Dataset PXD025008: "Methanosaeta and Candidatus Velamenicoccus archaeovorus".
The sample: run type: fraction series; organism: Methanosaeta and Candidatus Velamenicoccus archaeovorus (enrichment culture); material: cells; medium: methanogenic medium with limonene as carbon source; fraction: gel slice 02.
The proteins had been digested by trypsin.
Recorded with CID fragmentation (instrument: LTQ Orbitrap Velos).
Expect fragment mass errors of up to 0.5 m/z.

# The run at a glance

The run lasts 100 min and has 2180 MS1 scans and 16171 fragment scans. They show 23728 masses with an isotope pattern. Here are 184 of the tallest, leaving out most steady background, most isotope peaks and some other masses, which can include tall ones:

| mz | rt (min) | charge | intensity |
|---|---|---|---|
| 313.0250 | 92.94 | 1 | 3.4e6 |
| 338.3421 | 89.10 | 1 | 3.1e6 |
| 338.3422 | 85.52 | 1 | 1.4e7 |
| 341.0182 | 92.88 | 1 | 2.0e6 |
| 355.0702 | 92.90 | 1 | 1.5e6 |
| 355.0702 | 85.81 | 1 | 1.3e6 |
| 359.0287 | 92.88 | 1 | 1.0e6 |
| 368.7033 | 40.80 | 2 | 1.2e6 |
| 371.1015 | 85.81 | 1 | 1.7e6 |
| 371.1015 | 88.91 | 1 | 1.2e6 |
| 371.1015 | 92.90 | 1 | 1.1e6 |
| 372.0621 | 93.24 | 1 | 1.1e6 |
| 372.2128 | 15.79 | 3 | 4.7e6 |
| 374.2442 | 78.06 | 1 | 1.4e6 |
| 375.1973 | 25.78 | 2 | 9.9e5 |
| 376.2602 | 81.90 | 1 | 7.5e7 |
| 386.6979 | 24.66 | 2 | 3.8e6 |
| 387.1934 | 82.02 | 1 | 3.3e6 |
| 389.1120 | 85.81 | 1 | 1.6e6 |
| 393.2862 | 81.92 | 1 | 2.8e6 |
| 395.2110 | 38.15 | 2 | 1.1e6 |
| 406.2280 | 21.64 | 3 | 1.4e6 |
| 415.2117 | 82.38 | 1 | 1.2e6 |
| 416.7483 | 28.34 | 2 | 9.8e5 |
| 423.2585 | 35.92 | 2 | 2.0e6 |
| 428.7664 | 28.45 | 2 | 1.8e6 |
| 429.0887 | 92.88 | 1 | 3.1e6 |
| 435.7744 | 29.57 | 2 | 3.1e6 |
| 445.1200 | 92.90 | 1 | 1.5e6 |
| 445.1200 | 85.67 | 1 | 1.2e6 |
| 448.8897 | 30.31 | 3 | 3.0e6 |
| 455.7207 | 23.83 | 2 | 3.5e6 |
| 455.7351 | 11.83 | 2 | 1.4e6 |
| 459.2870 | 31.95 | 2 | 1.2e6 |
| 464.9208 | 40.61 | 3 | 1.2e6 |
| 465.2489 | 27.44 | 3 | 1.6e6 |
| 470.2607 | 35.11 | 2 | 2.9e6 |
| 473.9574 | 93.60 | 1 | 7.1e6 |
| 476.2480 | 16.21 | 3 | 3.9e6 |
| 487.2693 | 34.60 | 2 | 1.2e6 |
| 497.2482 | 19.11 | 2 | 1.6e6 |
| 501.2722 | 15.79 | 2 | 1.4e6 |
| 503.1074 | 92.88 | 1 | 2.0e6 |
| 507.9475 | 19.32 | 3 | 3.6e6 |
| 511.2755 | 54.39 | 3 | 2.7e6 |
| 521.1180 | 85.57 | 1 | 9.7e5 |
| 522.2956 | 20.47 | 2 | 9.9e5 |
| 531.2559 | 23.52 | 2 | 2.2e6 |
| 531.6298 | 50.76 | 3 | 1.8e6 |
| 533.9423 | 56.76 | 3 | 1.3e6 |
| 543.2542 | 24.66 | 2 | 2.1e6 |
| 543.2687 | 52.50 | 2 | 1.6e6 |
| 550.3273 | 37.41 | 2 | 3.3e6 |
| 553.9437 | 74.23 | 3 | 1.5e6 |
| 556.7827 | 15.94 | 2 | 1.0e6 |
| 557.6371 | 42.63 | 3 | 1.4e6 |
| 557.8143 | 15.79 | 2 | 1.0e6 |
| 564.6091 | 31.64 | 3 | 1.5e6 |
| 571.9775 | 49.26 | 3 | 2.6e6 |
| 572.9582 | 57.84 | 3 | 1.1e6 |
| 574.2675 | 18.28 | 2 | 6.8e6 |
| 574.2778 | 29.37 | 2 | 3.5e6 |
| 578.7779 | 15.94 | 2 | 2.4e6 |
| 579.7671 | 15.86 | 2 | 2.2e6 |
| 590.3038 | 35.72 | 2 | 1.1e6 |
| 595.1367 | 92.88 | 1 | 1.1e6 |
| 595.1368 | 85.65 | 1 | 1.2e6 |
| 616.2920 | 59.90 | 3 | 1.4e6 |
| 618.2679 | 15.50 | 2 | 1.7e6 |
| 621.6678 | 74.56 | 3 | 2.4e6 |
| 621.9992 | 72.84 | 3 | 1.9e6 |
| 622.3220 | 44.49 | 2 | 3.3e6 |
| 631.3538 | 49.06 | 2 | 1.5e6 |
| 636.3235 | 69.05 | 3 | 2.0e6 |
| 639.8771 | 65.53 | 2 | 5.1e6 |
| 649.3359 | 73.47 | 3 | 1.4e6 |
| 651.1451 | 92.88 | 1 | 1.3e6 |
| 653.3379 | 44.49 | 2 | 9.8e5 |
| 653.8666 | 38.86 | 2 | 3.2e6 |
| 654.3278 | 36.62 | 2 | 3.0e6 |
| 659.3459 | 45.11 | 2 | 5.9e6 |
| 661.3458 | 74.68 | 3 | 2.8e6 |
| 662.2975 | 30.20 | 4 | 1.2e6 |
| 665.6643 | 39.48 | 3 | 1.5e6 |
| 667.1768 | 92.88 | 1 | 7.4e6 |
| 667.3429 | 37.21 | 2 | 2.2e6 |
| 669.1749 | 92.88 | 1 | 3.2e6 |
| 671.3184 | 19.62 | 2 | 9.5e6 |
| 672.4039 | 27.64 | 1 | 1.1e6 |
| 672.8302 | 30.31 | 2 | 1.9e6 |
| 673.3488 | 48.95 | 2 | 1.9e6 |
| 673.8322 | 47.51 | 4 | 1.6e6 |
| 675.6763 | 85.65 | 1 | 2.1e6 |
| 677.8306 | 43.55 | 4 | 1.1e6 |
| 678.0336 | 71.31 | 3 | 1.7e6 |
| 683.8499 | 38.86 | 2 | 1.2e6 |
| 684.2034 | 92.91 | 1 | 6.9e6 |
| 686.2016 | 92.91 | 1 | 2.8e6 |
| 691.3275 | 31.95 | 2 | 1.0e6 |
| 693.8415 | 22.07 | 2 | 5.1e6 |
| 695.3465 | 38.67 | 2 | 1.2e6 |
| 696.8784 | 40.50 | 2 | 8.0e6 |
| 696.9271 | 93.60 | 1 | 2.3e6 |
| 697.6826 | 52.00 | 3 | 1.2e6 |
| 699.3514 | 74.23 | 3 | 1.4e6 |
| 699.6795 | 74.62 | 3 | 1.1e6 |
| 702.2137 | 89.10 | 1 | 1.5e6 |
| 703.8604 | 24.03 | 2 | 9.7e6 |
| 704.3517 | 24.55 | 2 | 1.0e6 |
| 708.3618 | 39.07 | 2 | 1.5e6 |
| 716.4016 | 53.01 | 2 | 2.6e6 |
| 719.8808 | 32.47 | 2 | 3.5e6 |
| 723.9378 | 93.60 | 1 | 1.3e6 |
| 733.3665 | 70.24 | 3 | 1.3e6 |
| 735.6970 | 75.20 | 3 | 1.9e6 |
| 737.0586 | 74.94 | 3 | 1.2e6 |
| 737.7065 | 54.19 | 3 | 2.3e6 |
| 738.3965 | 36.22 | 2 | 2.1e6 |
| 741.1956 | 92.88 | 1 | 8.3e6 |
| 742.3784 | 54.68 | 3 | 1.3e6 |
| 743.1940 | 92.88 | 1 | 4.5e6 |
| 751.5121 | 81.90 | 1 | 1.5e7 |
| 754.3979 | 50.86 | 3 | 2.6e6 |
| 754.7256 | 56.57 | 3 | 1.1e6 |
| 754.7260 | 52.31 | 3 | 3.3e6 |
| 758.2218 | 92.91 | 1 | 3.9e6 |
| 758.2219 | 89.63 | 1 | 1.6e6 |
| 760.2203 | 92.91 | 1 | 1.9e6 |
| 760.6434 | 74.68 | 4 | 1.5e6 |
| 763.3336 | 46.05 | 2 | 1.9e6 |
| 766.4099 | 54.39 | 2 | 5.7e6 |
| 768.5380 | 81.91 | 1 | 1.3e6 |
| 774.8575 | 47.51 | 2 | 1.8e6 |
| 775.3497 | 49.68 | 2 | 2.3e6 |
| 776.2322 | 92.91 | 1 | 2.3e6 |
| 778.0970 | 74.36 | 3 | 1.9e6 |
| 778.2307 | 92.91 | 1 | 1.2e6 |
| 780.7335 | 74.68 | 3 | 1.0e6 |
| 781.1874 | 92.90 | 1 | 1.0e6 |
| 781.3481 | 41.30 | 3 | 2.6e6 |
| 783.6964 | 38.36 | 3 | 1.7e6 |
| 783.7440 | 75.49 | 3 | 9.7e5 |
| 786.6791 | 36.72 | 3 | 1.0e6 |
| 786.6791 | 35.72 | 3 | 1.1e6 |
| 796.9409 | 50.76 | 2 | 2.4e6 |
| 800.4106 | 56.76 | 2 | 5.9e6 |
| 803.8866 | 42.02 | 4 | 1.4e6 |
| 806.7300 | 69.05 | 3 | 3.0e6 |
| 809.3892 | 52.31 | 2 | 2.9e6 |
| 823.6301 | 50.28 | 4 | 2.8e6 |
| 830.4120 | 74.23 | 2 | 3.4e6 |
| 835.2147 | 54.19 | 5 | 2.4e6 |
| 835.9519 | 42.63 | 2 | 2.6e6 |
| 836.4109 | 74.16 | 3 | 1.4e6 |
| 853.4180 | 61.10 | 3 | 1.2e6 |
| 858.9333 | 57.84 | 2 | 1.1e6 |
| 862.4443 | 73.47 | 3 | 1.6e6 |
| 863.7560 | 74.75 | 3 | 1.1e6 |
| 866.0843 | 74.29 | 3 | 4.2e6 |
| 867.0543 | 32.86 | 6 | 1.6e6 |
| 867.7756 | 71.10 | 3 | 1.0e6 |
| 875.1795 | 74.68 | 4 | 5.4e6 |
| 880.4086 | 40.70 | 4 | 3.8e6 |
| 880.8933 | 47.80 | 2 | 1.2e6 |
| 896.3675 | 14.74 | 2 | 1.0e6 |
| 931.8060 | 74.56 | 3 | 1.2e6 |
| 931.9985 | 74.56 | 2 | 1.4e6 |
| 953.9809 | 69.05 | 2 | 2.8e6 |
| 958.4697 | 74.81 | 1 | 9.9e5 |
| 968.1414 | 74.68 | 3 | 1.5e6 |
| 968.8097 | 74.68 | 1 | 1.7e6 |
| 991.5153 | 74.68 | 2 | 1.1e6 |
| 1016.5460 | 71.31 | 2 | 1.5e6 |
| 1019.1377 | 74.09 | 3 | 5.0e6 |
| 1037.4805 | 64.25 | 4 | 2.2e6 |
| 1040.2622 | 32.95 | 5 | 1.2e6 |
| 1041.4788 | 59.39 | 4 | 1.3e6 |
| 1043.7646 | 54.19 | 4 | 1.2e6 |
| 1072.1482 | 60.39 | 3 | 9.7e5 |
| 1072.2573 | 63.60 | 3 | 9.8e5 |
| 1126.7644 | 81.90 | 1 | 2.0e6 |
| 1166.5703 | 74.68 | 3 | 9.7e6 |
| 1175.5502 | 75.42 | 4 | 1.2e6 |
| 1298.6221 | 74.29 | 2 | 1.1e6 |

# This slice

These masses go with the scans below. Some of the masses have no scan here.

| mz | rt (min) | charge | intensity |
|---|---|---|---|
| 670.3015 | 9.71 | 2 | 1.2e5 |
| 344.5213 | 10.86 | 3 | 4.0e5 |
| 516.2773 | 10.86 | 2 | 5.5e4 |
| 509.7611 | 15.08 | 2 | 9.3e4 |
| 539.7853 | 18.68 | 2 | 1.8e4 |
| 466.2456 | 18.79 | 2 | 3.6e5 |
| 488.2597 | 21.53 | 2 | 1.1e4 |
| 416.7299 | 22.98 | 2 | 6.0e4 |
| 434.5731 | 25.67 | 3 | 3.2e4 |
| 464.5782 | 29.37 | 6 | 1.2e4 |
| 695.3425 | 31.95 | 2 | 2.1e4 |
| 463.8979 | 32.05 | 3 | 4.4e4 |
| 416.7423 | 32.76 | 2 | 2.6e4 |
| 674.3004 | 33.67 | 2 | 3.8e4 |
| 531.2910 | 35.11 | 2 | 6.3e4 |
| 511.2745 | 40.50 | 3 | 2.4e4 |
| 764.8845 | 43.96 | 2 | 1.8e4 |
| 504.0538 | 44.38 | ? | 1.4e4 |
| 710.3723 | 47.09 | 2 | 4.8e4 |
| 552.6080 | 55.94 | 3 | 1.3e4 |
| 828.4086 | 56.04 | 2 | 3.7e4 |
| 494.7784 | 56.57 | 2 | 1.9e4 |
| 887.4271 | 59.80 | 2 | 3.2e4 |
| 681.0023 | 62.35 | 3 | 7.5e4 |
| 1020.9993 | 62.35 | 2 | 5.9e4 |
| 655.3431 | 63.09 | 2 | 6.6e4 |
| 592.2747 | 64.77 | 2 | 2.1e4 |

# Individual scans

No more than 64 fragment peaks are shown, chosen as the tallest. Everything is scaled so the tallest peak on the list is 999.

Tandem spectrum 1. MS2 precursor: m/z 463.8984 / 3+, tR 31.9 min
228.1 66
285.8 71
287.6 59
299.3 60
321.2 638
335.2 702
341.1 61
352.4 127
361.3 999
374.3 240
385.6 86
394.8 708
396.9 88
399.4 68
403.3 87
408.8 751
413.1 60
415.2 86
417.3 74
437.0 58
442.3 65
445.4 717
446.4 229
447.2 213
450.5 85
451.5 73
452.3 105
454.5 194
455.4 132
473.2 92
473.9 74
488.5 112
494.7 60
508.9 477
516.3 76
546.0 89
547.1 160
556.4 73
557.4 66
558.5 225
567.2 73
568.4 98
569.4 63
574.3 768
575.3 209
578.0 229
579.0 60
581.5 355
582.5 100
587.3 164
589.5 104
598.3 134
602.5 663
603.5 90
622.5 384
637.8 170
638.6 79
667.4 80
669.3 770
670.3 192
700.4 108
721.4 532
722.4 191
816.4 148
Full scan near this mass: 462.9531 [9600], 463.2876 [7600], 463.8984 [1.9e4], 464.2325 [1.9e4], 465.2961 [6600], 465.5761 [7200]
Annotation: {"361.3": "y6(2+)", "669.3": "b5", "574.3": "y5", "408.8": "b6(2+)", "445.4": "y4", "335.2": "b5(2+)", "721.4": "y6", "508.9": "b8(2+)", "622.5": "b10(2+)", "374.3": "y3", "446.4": "y4 M+1", "558.5": "b9(2+)", "575.3": "y5 M+1", "670.3": "b5 M+1", "722.4": "y6 M+1", "816.4": "b6", "598.3": "b4", "352.4": "y6-H2O(2+)", "473.2": "b7(2+)", "396.9": "y7(2+)", "556.4": "y5-H2O", "287.6": "y5(2+)"}
Peptide: YRDYAFEAVQK [very strong, 99%]

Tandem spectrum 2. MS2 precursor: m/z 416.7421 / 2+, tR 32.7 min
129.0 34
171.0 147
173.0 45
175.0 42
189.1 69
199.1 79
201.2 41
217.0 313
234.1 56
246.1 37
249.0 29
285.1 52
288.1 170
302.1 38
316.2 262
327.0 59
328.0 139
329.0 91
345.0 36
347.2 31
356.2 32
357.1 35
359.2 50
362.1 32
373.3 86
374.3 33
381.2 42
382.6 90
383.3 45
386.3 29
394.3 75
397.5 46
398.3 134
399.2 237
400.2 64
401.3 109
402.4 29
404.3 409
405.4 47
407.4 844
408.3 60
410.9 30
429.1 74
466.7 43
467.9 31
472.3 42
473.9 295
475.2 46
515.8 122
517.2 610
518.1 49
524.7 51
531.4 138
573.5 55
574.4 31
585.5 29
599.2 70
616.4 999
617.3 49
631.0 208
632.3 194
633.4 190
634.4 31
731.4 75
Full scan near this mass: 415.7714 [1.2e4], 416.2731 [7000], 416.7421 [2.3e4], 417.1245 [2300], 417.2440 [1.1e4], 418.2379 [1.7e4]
Annotation: {"616.4": "y6", "407.4": "p-H2O(2+)", "517.2": "y5", "404.3": "y4", "217.0": "b2", "316.2": "b3", "288.1": "a3", "199.1": "b2-H2O", "731.4": "y7", "189.1": "a2", "234.1": "y2", "617.3": "y6 M+1", "518.1": "y5 M+1", "405.4": "y4 M+1", "347.2": "y3"}
Peptide: TDVLGISK [very strong, 99%]

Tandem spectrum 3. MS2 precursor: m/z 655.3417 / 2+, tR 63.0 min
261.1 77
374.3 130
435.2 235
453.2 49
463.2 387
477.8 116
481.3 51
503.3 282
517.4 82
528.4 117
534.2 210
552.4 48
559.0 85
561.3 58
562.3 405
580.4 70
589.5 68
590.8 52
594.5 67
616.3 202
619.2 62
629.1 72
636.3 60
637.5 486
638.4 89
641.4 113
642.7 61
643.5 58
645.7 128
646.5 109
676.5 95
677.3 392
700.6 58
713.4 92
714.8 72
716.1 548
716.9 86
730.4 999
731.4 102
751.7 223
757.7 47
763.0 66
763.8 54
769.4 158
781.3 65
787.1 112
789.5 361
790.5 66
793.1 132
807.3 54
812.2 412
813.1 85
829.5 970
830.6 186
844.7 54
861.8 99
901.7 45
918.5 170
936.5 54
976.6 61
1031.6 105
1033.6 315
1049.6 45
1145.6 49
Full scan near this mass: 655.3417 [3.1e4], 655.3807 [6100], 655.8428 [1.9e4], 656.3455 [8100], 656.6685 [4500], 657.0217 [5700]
Annotation: {"730.4": "y6", "829.5": "y7", "562.3": "b5-H2O", "677.3": "b6-NH3", "463.2": "b4-H2O", "789.5": "b7-H2O", "1033.6": "y9", "503.3": "y4", "616.3": "y5", "830.6": "y7 M+1", "918.5": "b8-H2O", "374.3": "y3", "1031.6": "b9-H2O", "731.4": "y6 M+1", "713.4": "y6-NH3", "517.4": "y9(2+)", "261.1": "y2", "580.4": "b5", "976.6": "y8", "936.5": "b8", "807.3": "b7", "590.8": "y10(2+)", "481.3": "b4", "453.2": "a4", "1145.6": "b10-H2O", "552.4": "a5", "1049.6": "b9"}
Peptide: EFGFVNLELNK [very strong, 99%]

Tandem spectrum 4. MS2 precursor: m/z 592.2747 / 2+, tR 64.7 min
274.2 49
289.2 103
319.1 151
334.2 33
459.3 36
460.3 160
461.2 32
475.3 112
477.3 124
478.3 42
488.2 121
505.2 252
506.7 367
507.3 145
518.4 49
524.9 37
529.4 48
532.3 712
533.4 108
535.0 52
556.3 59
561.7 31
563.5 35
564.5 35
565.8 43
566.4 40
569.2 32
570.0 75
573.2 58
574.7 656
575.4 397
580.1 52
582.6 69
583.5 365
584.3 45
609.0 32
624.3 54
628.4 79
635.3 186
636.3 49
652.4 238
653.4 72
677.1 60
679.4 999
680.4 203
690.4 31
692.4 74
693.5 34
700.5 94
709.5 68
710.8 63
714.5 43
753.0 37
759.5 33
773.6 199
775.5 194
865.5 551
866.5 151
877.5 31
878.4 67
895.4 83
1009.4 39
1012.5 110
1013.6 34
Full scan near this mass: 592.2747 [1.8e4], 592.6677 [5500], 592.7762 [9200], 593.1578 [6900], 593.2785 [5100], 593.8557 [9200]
Annotation: {"679.4": "y5", "532.3": "y4", "865.5": "y6", "506.7": "y7(2+)", "583.5": "p-H2O(2+)", "505.2": "b4", "652.4": "b5", "680.4": "y5 M+1", "635.3": "b5-NH3", "319.1": "b3", "866.5": "y6 M+1", "477.3": "a4", "488.2": "b4-NH3", "475.3": "y3", "1012.5": "y7", "533.4": "y4 M+1", "289.2": "y2", "895.4": "b7", "692.4": "b6-NH3", "653.4": "b5 M+1", "709.5": "b6", "878.4": "b7-NH3", "636.3": "b5-NH3 M+1", "1009.4": "b8", "693.5": "b6-NH3 M+1", "1013.6": "y7 M+1"}
Peptide: GNFWFGWNR [very strong, 99%]

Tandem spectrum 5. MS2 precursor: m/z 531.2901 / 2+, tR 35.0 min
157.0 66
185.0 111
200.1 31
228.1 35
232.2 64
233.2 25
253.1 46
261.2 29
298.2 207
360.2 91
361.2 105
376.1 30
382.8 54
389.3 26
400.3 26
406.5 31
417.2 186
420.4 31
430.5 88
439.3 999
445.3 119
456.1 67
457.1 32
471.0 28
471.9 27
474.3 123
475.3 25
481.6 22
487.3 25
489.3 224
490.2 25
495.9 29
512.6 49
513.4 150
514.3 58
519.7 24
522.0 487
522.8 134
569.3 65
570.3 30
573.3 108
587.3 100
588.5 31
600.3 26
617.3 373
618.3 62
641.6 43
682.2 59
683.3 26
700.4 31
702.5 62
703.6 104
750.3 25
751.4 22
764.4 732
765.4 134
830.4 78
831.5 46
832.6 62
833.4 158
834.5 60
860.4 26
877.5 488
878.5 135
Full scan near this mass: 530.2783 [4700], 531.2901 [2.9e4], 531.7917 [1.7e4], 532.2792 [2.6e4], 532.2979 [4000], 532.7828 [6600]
Annotation: {"439.3": "y7(2+)", "764.4": "y6", "877.5": "y7", "522.0": "p-H2O(2+)", "617.3": "y5", "489.3": "y4", "298.2": "b3", "417.2": "a4", "878.5": "y7 M+1", "765.4": "y6 M+1", "445.3": "b4", "185.0": "b2", "573.3": "b5", "360.2": "y3", "830.4": "b7", "232.2": "y2", "618.3": "y5 M+1", "702.5": "b6", "831.5": "b7 M+1", "600.3": "y5-NH3", "860.4": "y7-NH3", "490.2": "y4 M+1"}
Peptide: AILFQEQGR [very strong, 99%]

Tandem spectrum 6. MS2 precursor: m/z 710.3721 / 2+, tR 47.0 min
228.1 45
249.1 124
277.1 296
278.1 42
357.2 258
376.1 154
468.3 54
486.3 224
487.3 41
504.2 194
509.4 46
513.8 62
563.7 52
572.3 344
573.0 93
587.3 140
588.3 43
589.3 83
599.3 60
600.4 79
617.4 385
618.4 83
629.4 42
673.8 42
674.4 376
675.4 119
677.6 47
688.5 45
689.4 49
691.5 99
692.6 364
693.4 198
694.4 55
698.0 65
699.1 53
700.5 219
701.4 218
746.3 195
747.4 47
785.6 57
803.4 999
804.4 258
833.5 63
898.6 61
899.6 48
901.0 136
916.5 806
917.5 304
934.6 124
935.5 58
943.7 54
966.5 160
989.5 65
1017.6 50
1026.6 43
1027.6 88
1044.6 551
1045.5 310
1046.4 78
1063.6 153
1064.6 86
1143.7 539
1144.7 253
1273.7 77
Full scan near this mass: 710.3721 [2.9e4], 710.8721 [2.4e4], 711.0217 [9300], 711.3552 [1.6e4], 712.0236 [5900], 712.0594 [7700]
Annotation: {"803.4": "y7", "916.5": "y8", "1044.6": "y9", "1143.7": "y10", "617.4": "b5", "674.4": "y6", "572.3": "y10(2+)", "1045.5": "y9 M+1", "917.5": "y8 M+1", "277.1": "b2", "357.2": "y3", "804.4": "y7 M+1", "1144.7": "y10 M+1", "486.3": "y4 or b4-H2O", "746.3": "b6", "504.2": "b4", "376.1": "b3", "1063.6": "b9", "587.3": "y5", "934.6": "b8", "249.1": "a2", "675.4": "y6 M+1", "1027.6": "y9-NH3", "1064.6": "b9 M+1", "589.3": "a5", "618.4": "b5 M+1", "600.4": "b5-NH3", "1273.7": "b11", "833.5": "b7", "513.8": "y9-H2O(2+)", "898.6": "y8-H2O", "599.3": "b5-H2O", "935.5": "b8 M+1", "785.6": "y7-H2O", "468.3": "y4-H2O", "747.4": "b6 M+1", "1026.6": "y9-H2O", "588.3": "y5 M+1"}
Peptide: FEVQIESTEPLK [very strong, 99%]

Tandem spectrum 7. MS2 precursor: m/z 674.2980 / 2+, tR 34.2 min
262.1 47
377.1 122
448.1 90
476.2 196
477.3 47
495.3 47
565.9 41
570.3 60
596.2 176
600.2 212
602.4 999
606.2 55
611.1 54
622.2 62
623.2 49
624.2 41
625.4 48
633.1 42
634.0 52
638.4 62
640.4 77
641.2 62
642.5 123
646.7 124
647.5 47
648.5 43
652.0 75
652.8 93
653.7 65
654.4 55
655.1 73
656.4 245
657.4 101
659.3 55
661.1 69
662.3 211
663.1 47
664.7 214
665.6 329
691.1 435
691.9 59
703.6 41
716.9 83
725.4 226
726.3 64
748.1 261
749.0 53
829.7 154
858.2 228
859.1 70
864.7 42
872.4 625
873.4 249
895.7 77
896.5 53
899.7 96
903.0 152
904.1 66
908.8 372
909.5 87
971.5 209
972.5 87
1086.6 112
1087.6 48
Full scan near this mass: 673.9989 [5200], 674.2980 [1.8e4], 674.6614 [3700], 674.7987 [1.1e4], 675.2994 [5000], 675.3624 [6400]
Annotation: {"872.4": "y7", "665.6": "p-H2O(2+)", "873.4": "y7 M+1", "725.4": "y6", "971.5": "y8", "476.2": "b4", "596.2": "y5", "377.1": "b3", "1086.6": "y9", "448.1": "a4", "972.5": "y8 M+1", "726.3": "y6 M+1", "606.2": "b5-NH3", "623.2": "b5", "1087.6": "y9 M+1", "495.3": "y4", "262.1": "b2"}
Peptide: M(ox)NDVFETNAYK [very strong, 99%]

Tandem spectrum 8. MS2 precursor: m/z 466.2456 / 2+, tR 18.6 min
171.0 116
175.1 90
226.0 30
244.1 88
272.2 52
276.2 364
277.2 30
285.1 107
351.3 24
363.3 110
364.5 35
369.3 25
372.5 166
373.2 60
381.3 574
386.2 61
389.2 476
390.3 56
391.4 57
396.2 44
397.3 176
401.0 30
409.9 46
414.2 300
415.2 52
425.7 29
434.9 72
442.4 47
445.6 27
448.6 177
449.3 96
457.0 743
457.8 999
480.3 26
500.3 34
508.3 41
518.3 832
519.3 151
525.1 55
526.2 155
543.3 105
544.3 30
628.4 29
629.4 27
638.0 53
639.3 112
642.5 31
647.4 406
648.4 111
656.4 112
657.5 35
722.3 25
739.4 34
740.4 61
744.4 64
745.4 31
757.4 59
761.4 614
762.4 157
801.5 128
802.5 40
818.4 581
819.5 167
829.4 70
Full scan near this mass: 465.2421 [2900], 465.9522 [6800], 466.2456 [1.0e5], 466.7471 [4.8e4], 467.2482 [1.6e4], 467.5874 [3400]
Annotation: {"518.3": "y4", "457.0": "p-H2O(2+)", "761.4": "y6", "818.4": "y7", "381.3": "y6(2+)", "389.2": "y3", "647.4": "y5", "276.2": "y2", "414.2": "b4", "397.3": "b4-NH3", "819.5": "y7 M+1", "762.4": "y6 M+1", "526.2": "b5-NH3", "519.3": "y4 M+1", "801.5": "y7-NH3", "171.0": "b2", "656.4": "b6", "639.3": "b6-NH3", "648.4": "y5 M+1", "285.1": "b3", "543.3": "b5", "175.1": "y1", "744.4": "y6-NH3", "386.2": "a4", "740.4": "b7-NH3", "757.4": "b7", "390.3": "y3 M+1", "415.2": "b4 M+1", "396.2": "b4-H2O", "802.5": "y7-NH3 M+1", "657.5": "b6 M+1", "500.3": "y4-H2O", "739.4": "b7-H2O", "745.4": "y6-NH3 M+1", "544.3": "b5 M+1"}
Peptide: LGNEEITR [very strong, 99%]

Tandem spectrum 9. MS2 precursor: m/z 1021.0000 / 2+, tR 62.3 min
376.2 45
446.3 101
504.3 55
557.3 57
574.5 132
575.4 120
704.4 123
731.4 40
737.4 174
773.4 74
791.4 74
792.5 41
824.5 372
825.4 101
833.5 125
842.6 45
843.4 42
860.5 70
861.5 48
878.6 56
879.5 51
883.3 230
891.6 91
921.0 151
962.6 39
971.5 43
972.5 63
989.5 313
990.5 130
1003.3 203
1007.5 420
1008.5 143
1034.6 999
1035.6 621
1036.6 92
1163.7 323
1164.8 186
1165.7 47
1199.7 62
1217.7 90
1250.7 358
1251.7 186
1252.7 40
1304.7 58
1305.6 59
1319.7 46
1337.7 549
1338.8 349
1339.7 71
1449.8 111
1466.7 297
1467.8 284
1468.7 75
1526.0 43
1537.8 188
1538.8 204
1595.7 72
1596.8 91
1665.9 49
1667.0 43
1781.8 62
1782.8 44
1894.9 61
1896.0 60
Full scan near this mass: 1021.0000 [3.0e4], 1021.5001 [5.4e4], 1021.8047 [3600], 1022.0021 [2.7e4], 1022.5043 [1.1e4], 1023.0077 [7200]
Annotation: {"1034.6": "y8", "1035.6": "y8 M+1", "1337.7": "y11", "1007.5": "b9", "824.5": "y6", "1250.7": "y10", "1338.8": "y11 M+1", "1163.7": "y9", "989.5": "b9-H2O", "1466.7": "y12", "883.3": "y15(2+)", "1538.8": "y13 M+1", "1537.8": "y13", "1164.8": "y9 M+1", "1251.7": "y10 M+1", "737.4": "y5", "1008.5": "b9 M+1", "574.5": "y4", "833.5": "y14(2+)", "704.4": "b6", "1449.8": "y12-NH3 or b13-H2O", "446.3": "y3", "825.4": "y6 M+1", "1217.7": "b11", "773.4": "b7-H2O", "791.4": "b7", "1595.7": "b14", "860.5": "b8-H2O", "1781.8": "b15", "1199.7": "b11-H2O", "1894.9": "b16", "1896.0": "b16 M+1", "1305.6": "b12 M+1", "1304.7": "b12", "557.3": "b5-H2O", "504.3": "b4", "1665.9": "y14", "1319.7": "y11-H2O", "376.2": "b3", "1782.8": "b15 M+1", "1667.0": "y14 M+1", "792.5": "b7 M+1"}
Peptide: FEVQAESSEPLSYQWLK [very strong, 99%]

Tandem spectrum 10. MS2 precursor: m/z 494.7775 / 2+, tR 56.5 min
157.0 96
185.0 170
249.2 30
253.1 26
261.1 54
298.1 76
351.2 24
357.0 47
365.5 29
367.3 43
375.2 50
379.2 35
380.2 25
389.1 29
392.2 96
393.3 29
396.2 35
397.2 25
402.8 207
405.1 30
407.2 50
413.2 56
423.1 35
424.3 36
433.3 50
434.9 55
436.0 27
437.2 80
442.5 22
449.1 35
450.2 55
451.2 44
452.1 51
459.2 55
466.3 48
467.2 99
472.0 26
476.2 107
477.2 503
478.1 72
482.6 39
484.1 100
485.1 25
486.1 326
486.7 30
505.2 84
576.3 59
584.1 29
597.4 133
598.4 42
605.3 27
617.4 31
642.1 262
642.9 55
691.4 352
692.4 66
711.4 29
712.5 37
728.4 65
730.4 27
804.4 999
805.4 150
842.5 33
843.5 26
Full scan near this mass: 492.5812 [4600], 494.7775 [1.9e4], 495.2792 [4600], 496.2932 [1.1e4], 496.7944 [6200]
Annotation: {"804.4": "y7", "691.4": "y6", "486.1": "p-H2O(2+)", "402.8": "y7(2+)", "185.0": "b2", "805.4": "y7 M+1", "597.4": "b6", "467.2": "b5-NH3", "157.0": "a2", "392.2": "y3", "505.2": "y4", "298.1": "b3", "692.4": "y6 M+1", "728.4": "b7", "576.3": "y5", "413.2": "b4", "261.1": "y2", "466.3": "b5-H2O", "598.4": "b6 M+1", "842.5": "b8", "393.3": "y3 M+1"}
Peptide: AILDALMNK [very strong, 99%]

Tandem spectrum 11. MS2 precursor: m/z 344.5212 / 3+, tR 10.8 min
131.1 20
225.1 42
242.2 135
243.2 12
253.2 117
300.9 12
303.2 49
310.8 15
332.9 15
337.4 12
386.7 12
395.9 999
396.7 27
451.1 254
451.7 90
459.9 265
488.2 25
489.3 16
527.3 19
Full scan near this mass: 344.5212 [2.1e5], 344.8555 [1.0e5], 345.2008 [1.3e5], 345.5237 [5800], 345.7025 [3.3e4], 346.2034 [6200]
Annotation: {"395.9": "y7(2+)", "459.9": "y8(2+)", "451.1": "y8-H2O(2+) or y8-NH3(2+)", "242.2": "b2", "253.2": "y4(2+)", "303.2": "y2", "225.1": "b2-NH3", "488.2": "y4-NH3", "527.3": "b5"}
Peptide: IQVADSDKR [very strong, 99%]

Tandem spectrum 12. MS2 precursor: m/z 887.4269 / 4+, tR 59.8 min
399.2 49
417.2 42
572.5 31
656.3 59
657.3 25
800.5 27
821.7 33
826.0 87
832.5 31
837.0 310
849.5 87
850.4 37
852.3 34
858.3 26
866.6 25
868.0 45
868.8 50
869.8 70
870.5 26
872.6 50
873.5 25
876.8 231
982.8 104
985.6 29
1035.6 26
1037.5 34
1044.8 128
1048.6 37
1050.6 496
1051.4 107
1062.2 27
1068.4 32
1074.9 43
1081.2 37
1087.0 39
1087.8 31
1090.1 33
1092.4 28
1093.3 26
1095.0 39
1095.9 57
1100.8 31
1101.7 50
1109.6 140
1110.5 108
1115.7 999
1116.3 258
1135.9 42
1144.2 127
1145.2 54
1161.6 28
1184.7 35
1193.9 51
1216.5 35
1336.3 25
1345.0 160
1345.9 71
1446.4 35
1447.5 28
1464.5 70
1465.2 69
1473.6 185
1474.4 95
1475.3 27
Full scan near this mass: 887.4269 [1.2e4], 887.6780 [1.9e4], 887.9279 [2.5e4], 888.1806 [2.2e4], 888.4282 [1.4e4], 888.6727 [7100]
Annotation: none
Peptide: none found

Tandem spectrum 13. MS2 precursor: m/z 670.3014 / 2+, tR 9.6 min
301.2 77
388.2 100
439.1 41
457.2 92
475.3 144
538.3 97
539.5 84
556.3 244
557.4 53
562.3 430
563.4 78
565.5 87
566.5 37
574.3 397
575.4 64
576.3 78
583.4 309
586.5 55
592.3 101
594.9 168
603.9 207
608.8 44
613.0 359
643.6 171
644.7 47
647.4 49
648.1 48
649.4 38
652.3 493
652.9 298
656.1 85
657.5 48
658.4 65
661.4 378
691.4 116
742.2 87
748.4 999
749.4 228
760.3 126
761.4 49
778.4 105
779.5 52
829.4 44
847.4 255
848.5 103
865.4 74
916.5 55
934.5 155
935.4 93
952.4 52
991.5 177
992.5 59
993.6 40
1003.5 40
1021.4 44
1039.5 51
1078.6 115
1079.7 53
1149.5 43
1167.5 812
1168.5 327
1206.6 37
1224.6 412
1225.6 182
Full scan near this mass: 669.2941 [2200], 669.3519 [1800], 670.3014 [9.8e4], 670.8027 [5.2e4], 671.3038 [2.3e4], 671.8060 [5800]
Annotation: none
Peptide: none found

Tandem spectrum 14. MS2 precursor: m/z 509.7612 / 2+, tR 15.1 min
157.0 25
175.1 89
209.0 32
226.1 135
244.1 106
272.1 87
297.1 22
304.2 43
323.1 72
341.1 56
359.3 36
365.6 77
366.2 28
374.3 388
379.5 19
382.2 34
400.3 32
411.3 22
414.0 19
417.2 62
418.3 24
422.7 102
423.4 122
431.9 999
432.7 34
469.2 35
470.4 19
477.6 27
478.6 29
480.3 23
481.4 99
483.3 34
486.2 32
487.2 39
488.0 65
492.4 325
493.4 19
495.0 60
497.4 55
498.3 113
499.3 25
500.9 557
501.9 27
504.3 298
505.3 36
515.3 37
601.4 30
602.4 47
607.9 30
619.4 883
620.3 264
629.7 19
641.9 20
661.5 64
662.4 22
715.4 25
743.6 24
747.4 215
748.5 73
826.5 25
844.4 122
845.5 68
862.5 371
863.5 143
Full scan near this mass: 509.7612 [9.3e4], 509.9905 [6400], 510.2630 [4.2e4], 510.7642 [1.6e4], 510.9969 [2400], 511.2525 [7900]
Annotation: {"431.9": "y7(2+)", "619.4": "y5", "500.9": "p-H2O(2+)", "374.3": "y6(2+)", "862.5": "y7", "504.3": "y4", "620.3": "y5 M+1", "747.4": "y6", "863.5": "y7 M+1", "844.4": "b8", "244.1": "a3", "422.7": "b8(2+) or y7-H2O(2+)", "481.4": "y8(2+)", "175.1": "y1", "272.1": "b3", "748.5": "y6 M+1", "417.2": "y3", "304.2": "y2", "515.3": "b5", "505.3": "y4 M+1", "382.2": "b4-H2O", "601.4": "y5-H2O", "715.4": "b7", "418.3": "y3 M+1"}
Peptide: GVDKDSLER [very strong, 99%]

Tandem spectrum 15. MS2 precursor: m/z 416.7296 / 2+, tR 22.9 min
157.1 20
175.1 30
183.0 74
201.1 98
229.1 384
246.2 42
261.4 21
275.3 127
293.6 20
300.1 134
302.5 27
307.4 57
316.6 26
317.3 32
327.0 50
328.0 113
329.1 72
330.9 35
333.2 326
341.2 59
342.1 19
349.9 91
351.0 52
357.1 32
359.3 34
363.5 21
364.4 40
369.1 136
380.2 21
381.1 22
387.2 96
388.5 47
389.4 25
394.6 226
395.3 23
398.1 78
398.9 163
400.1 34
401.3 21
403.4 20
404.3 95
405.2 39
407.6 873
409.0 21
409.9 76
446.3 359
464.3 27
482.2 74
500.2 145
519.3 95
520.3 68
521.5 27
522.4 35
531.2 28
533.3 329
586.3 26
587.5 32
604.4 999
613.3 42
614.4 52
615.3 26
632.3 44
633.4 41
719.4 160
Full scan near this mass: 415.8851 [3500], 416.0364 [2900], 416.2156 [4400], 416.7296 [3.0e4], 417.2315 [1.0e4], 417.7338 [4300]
Annotation: {"604.4": "y6", "407.6": "p-H2O(2+)", "229.1": "b2", "446.3": "y4", "533.3": "y5", "333.2": "y3", "719.4": "y7", "500.2": "b5", "369.1": "b4-H2O", "300.1": "b3", "201.1": "a2", "387.2": "b4", "482.2": "b5-H2O", "246.2": "y2", "175.1": "y1", "586.3": "y6-H2O", "157.1": "y1-H2O"}
Peptide: LDASLSAR [very strong, 99%]

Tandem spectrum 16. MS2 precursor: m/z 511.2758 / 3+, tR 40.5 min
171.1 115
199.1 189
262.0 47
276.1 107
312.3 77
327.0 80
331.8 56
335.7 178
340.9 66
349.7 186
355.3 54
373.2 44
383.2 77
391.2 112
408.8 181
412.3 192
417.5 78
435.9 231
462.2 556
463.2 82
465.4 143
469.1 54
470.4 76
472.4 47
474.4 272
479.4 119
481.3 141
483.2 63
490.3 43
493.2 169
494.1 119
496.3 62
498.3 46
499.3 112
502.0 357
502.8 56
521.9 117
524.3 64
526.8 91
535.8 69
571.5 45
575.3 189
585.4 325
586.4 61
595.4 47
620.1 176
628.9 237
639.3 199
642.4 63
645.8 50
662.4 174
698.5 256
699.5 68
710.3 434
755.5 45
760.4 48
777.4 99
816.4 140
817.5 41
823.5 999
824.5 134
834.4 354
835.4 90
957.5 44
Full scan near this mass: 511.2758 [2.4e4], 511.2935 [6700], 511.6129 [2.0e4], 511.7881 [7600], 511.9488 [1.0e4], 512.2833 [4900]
Annotation: {"462.2": "y4", "710.3": "y13(2+)", "834.4": "y8", "585.4": "b5", "474.4": "y9(2+)", "698.5": "b6", "628.9": "b12(2+)", "435.9": "b8(2+)", "575.3": "y5", "349.7": "b6(2+)", "408.8": "y8-H2O(2+)", "620.1": "b12-H2O(2+)", "662.4": "y6", "465.4": "y9-H2O(2+)", "816.4": "y8-H2O", "479.4": "b9(2+)", "521.9": "y10-H2O(2+)", "391.2": "y3", "276.1": "y2", "777.4": "y7", "526.8": "b10-H2O(2+)", "835.4": "y8 M+1", "463.2": "y4 M+1", "535.8": "b10(2+)", "699.5": "b6 M+1", "586.4": "b5 M+1", "331.8": "y6(2+)", "645.8": "y12(2+)", "472.4": "b4", "755.5": "b7", "571.5": "b11(2+)", "373.2": "y3-H2O", "957.5": "b9", "817.5": "y8-H2O M+1"}
Peptide: LKETLLGDSLADEK [strong, 90%]

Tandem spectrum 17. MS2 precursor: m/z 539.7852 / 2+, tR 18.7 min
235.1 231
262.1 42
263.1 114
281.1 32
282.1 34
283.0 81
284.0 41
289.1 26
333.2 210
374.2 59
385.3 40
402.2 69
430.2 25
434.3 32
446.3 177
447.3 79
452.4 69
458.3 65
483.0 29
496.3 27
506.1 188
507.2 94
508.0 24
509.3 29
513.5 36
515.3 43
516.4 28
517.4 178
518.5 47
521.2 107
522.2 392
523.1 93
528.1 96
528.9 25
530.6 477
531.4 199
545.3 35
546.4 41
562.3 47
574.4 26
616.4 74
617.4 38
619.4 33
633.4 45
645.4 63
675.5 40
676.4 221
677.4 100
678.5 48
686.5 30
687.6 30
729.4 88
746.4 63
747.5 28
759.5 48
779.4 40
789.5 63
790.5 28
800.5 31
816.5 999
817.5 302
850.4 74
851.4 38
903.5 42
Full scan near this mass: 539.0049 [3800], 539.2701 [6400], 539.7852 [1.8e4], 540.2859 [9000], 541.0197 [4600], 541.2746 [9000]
Annotation: {"816.5": "y8", "530.6": "p-H2O(2+)", "235.1": "a2", "333.2": "y3", "517.4": "y5", "446.3": "y4", "263.1": "b2", "729.4": "b7-NH3", "616.4": "b6-NH3", "645.4": "y6", "789.5": "a8", "746.4": "b7", "759.5": "y7", "518.5": "y5 M+1", "562.3": "b5", "633.4": "b6", "262.1": "y2", "617.4": "b6-NH3 M+1", "545.3": "b5-NH3", "434.3": "b4", "800.5": "b8-NH3", "747.5": "b7 M+1"}
Peptide: YVGNQAIASR [very strong, 99%]

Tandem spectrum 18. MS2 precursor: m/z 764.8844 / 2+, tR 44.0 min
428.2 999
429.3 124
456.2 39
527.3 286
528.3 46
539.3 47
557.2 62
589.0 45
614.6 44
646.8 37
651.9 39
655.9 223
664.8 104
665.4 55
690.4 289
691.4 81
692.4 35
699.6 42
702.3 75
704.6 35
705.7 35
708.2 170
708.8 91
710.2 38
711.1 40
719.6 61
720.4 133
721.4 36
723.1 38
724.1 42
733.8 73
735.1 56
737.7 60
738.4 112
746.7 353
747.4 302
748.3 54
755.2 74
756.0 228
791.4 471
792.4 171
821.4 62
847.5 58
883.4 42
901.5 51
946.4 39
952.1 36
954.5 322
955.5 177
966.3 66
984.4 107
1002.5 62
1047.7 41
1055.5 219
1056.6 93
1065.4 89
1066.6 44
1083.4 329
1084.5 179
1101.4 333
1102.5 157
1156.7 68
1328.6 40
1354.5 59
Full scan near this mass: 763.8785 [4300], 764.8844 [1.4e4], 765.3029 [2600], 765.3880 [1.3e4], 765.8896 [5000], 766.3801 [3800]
Annotation: {"428.2": "y4", "791.4": "y7", "1101.4": "b10", "1083.4": "b10-H2O", "954.5": "y8", "690.4": "y6", "527.3": "y5", "756.0": "p-H2O(2+)", "655.9": "y12-H2O(2+)", "1055.5": "y9", "955.5": "y8 M+1", "792.4": "y7 M+1", "1102.5": "b10 M+1", "720.4": "b7-H2O", "429.3": "y4 M+1", "738.4": "b7", "984.4": "b9-H2O", "664.8": "y12(2+)", "1056.6": "y9 M+1", "708.8": "y13(2+)", "691.4": "y6 M+1", "1156.7": "y10", "1002.5": "b9", "557.2": "b6-H2O", "821.4": "b8-H2O", "1354.5": "b13", "1328.6": "y12", "456.2": "b5-H2O"}
Peptide: LSN(deam)GTTYTYVPGVR [strong, 95%]

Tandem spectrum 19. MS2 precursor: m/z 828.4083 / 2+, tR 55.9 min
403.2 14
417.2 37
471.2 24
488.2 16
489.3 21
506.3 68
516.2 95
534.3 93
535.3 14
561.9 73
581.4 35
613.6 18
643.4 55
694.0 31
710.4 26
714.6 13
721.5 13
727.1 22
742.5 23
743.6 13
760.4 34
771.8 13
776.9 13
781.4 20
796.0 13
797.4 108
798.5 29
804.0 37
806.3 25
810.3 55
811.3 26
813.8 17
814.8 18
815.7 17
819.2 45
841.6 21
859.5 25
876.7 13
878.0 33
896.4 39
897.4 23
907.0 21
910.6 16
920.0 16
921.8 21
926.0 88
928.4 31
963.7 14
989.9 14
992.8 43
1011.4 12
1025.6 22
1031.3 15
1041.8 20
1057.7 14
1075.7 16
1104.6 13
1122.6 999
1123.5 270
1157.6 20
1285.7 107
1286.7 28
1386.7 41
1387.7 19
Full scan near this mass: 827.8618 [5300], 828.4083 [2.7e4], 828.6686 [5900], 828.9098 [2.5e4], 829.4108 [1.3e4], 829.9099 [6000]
Annotation: {"1122.6": "y9", "1123.5": "y9 M+1", "797.4": "y6", "1285.7": "y10", "516.2": "b5-H2O", "534.3": "b5", "561.9": "y9(2+)", "506.3": "a5", "643.4": "y10(2+)", "1386.7": "y11", "896.4": "y7", "581.4": "y4", "760.4": "b7", "694.0": "y11(2+)", "928.4": "b9-H2O", "798.5": "y6 M+1", "1286.7": "y10 M+1", "710.4": "y5", "859.5": "b8", "742.5": "b7-H2O", "897.4": "y7 M+1", "1025.6": "y8", "1387.7": "y11 M+1", "535.3": "b5 M+1", "743.6": "b7-H2O M+1"}
Peptide: LGVTYPEVSEMQFR [very strong, 99%]

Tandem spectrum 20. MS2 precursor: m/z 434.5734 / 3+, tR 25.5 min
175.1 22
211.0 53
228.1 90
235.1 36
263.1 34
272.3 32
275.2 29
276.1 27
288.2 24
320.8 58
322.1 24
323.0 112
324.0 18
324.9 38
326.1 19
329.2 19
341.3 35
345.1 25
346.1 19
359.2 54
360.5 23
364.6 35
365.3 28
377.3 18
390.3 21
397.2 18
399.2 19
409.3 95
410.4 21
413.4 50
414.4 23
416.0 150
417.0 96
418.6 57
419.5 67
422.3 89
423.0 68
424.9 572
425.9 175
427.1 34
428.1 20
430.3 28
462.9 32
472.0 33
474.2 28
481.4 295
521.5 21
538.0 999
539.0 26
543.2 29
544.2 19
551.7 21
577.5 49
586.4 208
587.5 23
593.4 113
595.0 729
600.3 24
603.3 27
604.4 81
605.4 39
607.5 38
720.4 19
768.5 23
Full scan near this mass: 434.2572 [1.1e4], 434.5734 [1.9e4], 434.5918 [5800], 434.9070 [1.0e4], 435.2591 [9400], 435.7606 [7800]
Annotation: {"538.0": "y9(2+)", "595.0": "y10(2+)", "424.9": "y7(2+)", "481.4": "y8(2+)", "228.1": "b2", "341.3": "b3", "275.2": "y2", "720.4": "y6"}
Peptide: INLLQNDSEKK [very strong, 99%]

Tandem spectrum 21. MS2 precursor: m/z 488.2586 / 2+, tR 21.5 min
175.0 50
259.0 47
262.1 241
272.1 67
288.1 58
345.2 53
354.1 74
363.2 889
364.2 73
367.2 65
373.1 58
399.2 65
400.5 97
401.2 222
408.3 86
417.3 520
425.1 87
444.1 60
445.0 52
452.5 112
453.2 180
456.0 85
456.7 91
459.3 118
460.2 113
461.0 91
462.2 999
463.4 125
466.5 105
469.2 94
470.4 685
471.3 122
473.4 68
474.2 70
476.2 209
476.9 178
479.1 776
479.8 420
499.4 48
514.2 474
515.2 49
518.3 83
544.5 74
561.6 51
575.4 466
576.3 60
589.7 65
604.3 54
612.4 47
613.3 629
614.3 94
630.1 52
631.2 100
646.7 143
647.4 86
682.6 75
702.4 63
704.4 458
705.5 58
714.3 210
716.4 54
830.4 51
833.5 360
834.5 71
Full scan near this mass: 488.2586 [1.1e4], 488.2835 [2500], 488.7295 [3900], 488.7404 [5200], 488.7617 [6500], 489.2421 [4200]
Annotation: {"462.2": "y4", "363.2": "y3", "479.1": "p-H2O(2+)", "613.3": "b6", "417.3": "y7(2+)", "514.2": "b5", "575.4": "y5", "704.4": "y6", "833.5": "y7", "262.1": "y2", "401.2": "b4", "714.3": "b7", "453.2": "y8(2+)", "463.4": "y4 M+1", "614.3": "b6 M+1", "364.2": "y3 M+1", "834.5": "y7 M+1", "272.1": "b3", "576.3": "y5 M+1", "705.5": "y6 M+1", "373.1": "a4", "345.2": "y3-H2O", "175.0": "y1", "515.2": "b5 M+1"}
Peptide: AAEELVTSR [very strong, 99%]

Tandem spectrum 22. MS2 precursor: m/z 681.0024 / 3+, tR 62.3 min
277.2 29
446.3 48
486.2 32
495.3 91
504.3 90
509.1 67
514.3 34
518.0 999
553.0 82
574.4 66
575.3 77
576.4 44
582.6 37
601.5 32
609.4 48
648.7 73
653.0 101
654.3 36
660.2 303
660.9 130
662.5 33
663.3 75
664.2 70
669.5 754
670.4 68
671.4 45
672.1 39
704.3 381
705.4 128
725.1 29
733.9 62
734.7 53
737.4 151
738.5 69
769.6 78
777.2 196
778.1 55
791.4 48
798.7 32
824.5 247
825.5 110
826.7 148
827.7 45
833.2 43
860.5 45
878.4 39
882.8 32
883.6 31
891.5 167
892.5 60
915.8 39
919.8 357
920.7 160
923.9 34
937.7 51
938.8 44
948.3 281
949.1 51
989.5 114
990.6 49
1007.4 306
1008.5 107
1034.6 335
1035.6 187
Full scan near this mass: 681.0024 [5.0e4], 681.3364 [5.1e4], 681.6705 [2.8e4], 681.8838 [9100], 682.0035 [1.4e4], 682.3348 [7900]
Same neutral mass as scan 9, at another charge and at about the same time. The peaks in common include that scan's b6, b7, b9, y3, y4, y5, y6 and y8.
Annotation: {"518.0": "y8(2+)", "669.5": "y11(2+)", "704.3": "b6", "1034.6": "y8", "1007.4": "b9", "948.3": "b16(2+)", "824.5": "y6", "1035.6": "y8 M+1", "891.5": "b15(2+)", "737.4": "y5", "705.4": "b6 M+1", "989.5": "b9-H2O", "825.5": "y6 M+1", "1008.5": "b9 M+1", "653.0": "b12(2+)", "495.3": "b9-H2O(2+)", "504.3": "b4", "553.0": "b10(2+)", "769.6": "y13(2+)", "575.3": "b5", "738.5": "y5 M+1", "574.4": "y4", "733.9": "y12(2+)", "937.7": "y7", "990.6": "b9-H2O M+1", "791.4": "b7", "446.3": "y3", "609.4": "b11(2+)", "878.4": "b8", "277.2": "b2"}
Peptide: FEVQAESSEPLSYQWLK [very strong, 99%]

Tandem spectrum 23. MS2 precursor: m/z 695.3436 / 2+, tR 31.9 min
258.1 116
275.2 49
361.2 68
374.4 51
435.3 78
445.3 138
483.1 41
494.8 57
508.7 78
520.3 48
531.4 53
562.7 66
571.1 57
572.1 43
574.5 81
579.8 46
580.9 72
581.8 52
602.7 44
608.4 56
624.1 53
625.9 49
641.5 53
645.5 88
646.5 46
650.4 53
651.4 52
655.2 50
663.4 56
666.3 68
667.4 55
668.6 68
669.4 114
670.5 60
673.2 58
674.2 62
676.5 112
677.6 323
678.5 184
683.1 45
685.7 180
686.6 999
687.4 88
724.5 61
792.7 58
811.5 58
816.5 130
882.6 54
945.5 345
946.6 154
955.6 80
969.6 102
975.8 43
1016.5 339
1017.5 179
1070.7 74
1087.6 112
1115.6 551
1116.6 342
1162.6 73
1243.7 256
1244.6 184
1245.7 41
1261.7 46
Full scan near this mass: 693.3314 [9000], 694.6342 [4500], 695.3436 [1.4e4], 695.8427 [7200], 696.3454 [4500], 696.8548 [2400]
Same neutral mass as scan 1, in a different charge state and at about the same time. The peaks in common include that scan's b5, b6, y3, y4, y5 and y6(2+).
Annotation: {"686.6": "p-H2O(2+)", "1115.6": "b9", "945.5": "b7", "1116.6": "b9 M+1", "1016.5": "b8", "1243.7": "b10", "1244.6": "b10 M+1", "1017.5": "b8 M+1", "946.6": "b7 M+1", "445.3": "y4", "816.5": "b6", "258.1": "y2-NH3", "669.4": "b5", "1087.6": "a9", "574.5": "y5", "955.6": "y8", "435.3": "b3", "1070.7": "y9", "361.2": "y6(2+)", "670.5": "b5 M+1", "374.4": "y3", "275.2": "y2"}
Peptide: YRDYAFEAVQK [very strong, 99%]

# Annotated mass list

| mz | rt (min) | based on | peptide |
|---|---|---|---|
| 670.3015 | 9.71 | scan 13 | unknown |
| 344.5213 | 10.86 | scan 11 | IQVADSDKR |
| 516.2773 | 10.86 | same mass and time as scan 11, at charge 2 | IQVADSDKR |
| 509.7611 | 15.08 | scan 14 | GVDKDSLER |
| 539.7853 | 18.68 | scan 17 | YVGNQAIASR |
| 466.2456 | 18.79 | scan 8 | LGNEEITR |
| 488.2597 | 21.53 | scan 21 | AAEELVTSR |
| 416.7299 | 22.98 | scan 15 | LDASLSAR |
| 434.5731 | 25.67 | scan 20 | INLLQNDSEKK |
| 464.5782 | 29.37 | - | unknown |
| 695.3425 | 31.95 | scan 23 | YRDYAFEAVQK |
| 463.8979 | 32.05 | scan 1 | YRDYAFEAVQK |
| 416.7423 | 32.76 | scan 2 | TDVLGISK |
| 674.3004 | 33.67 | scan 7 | M(ox)NDVFETNAYK |
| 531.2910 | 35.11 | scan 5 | AILFQEQGR |
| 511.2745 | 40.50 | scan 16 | LKETLLGDSLADEK |
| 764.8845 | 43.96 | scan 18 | LSN(deam)GTTYTYVPGVR |
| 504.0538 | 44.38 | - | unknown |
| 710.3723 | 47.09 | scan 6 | FEVQIESTEPLK |
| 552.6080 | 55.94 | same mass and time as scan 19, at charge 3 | LGVTYPEVSEMQFR |
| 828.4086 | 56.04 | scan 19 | LGVTYPEVSEMQFR |
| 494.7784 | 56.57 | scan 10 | AILDALMNK |
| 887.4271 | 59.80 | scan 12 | unknown |
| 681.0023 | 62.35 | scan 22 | FEVQAESSEPLSYQWLK |
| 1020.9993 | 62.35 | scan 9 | FEVQAESSEPLSYQWLK |
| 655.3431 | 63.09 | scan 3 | EFGFVNLELNK |
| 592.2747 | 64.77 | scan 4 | GNFWFGWNR |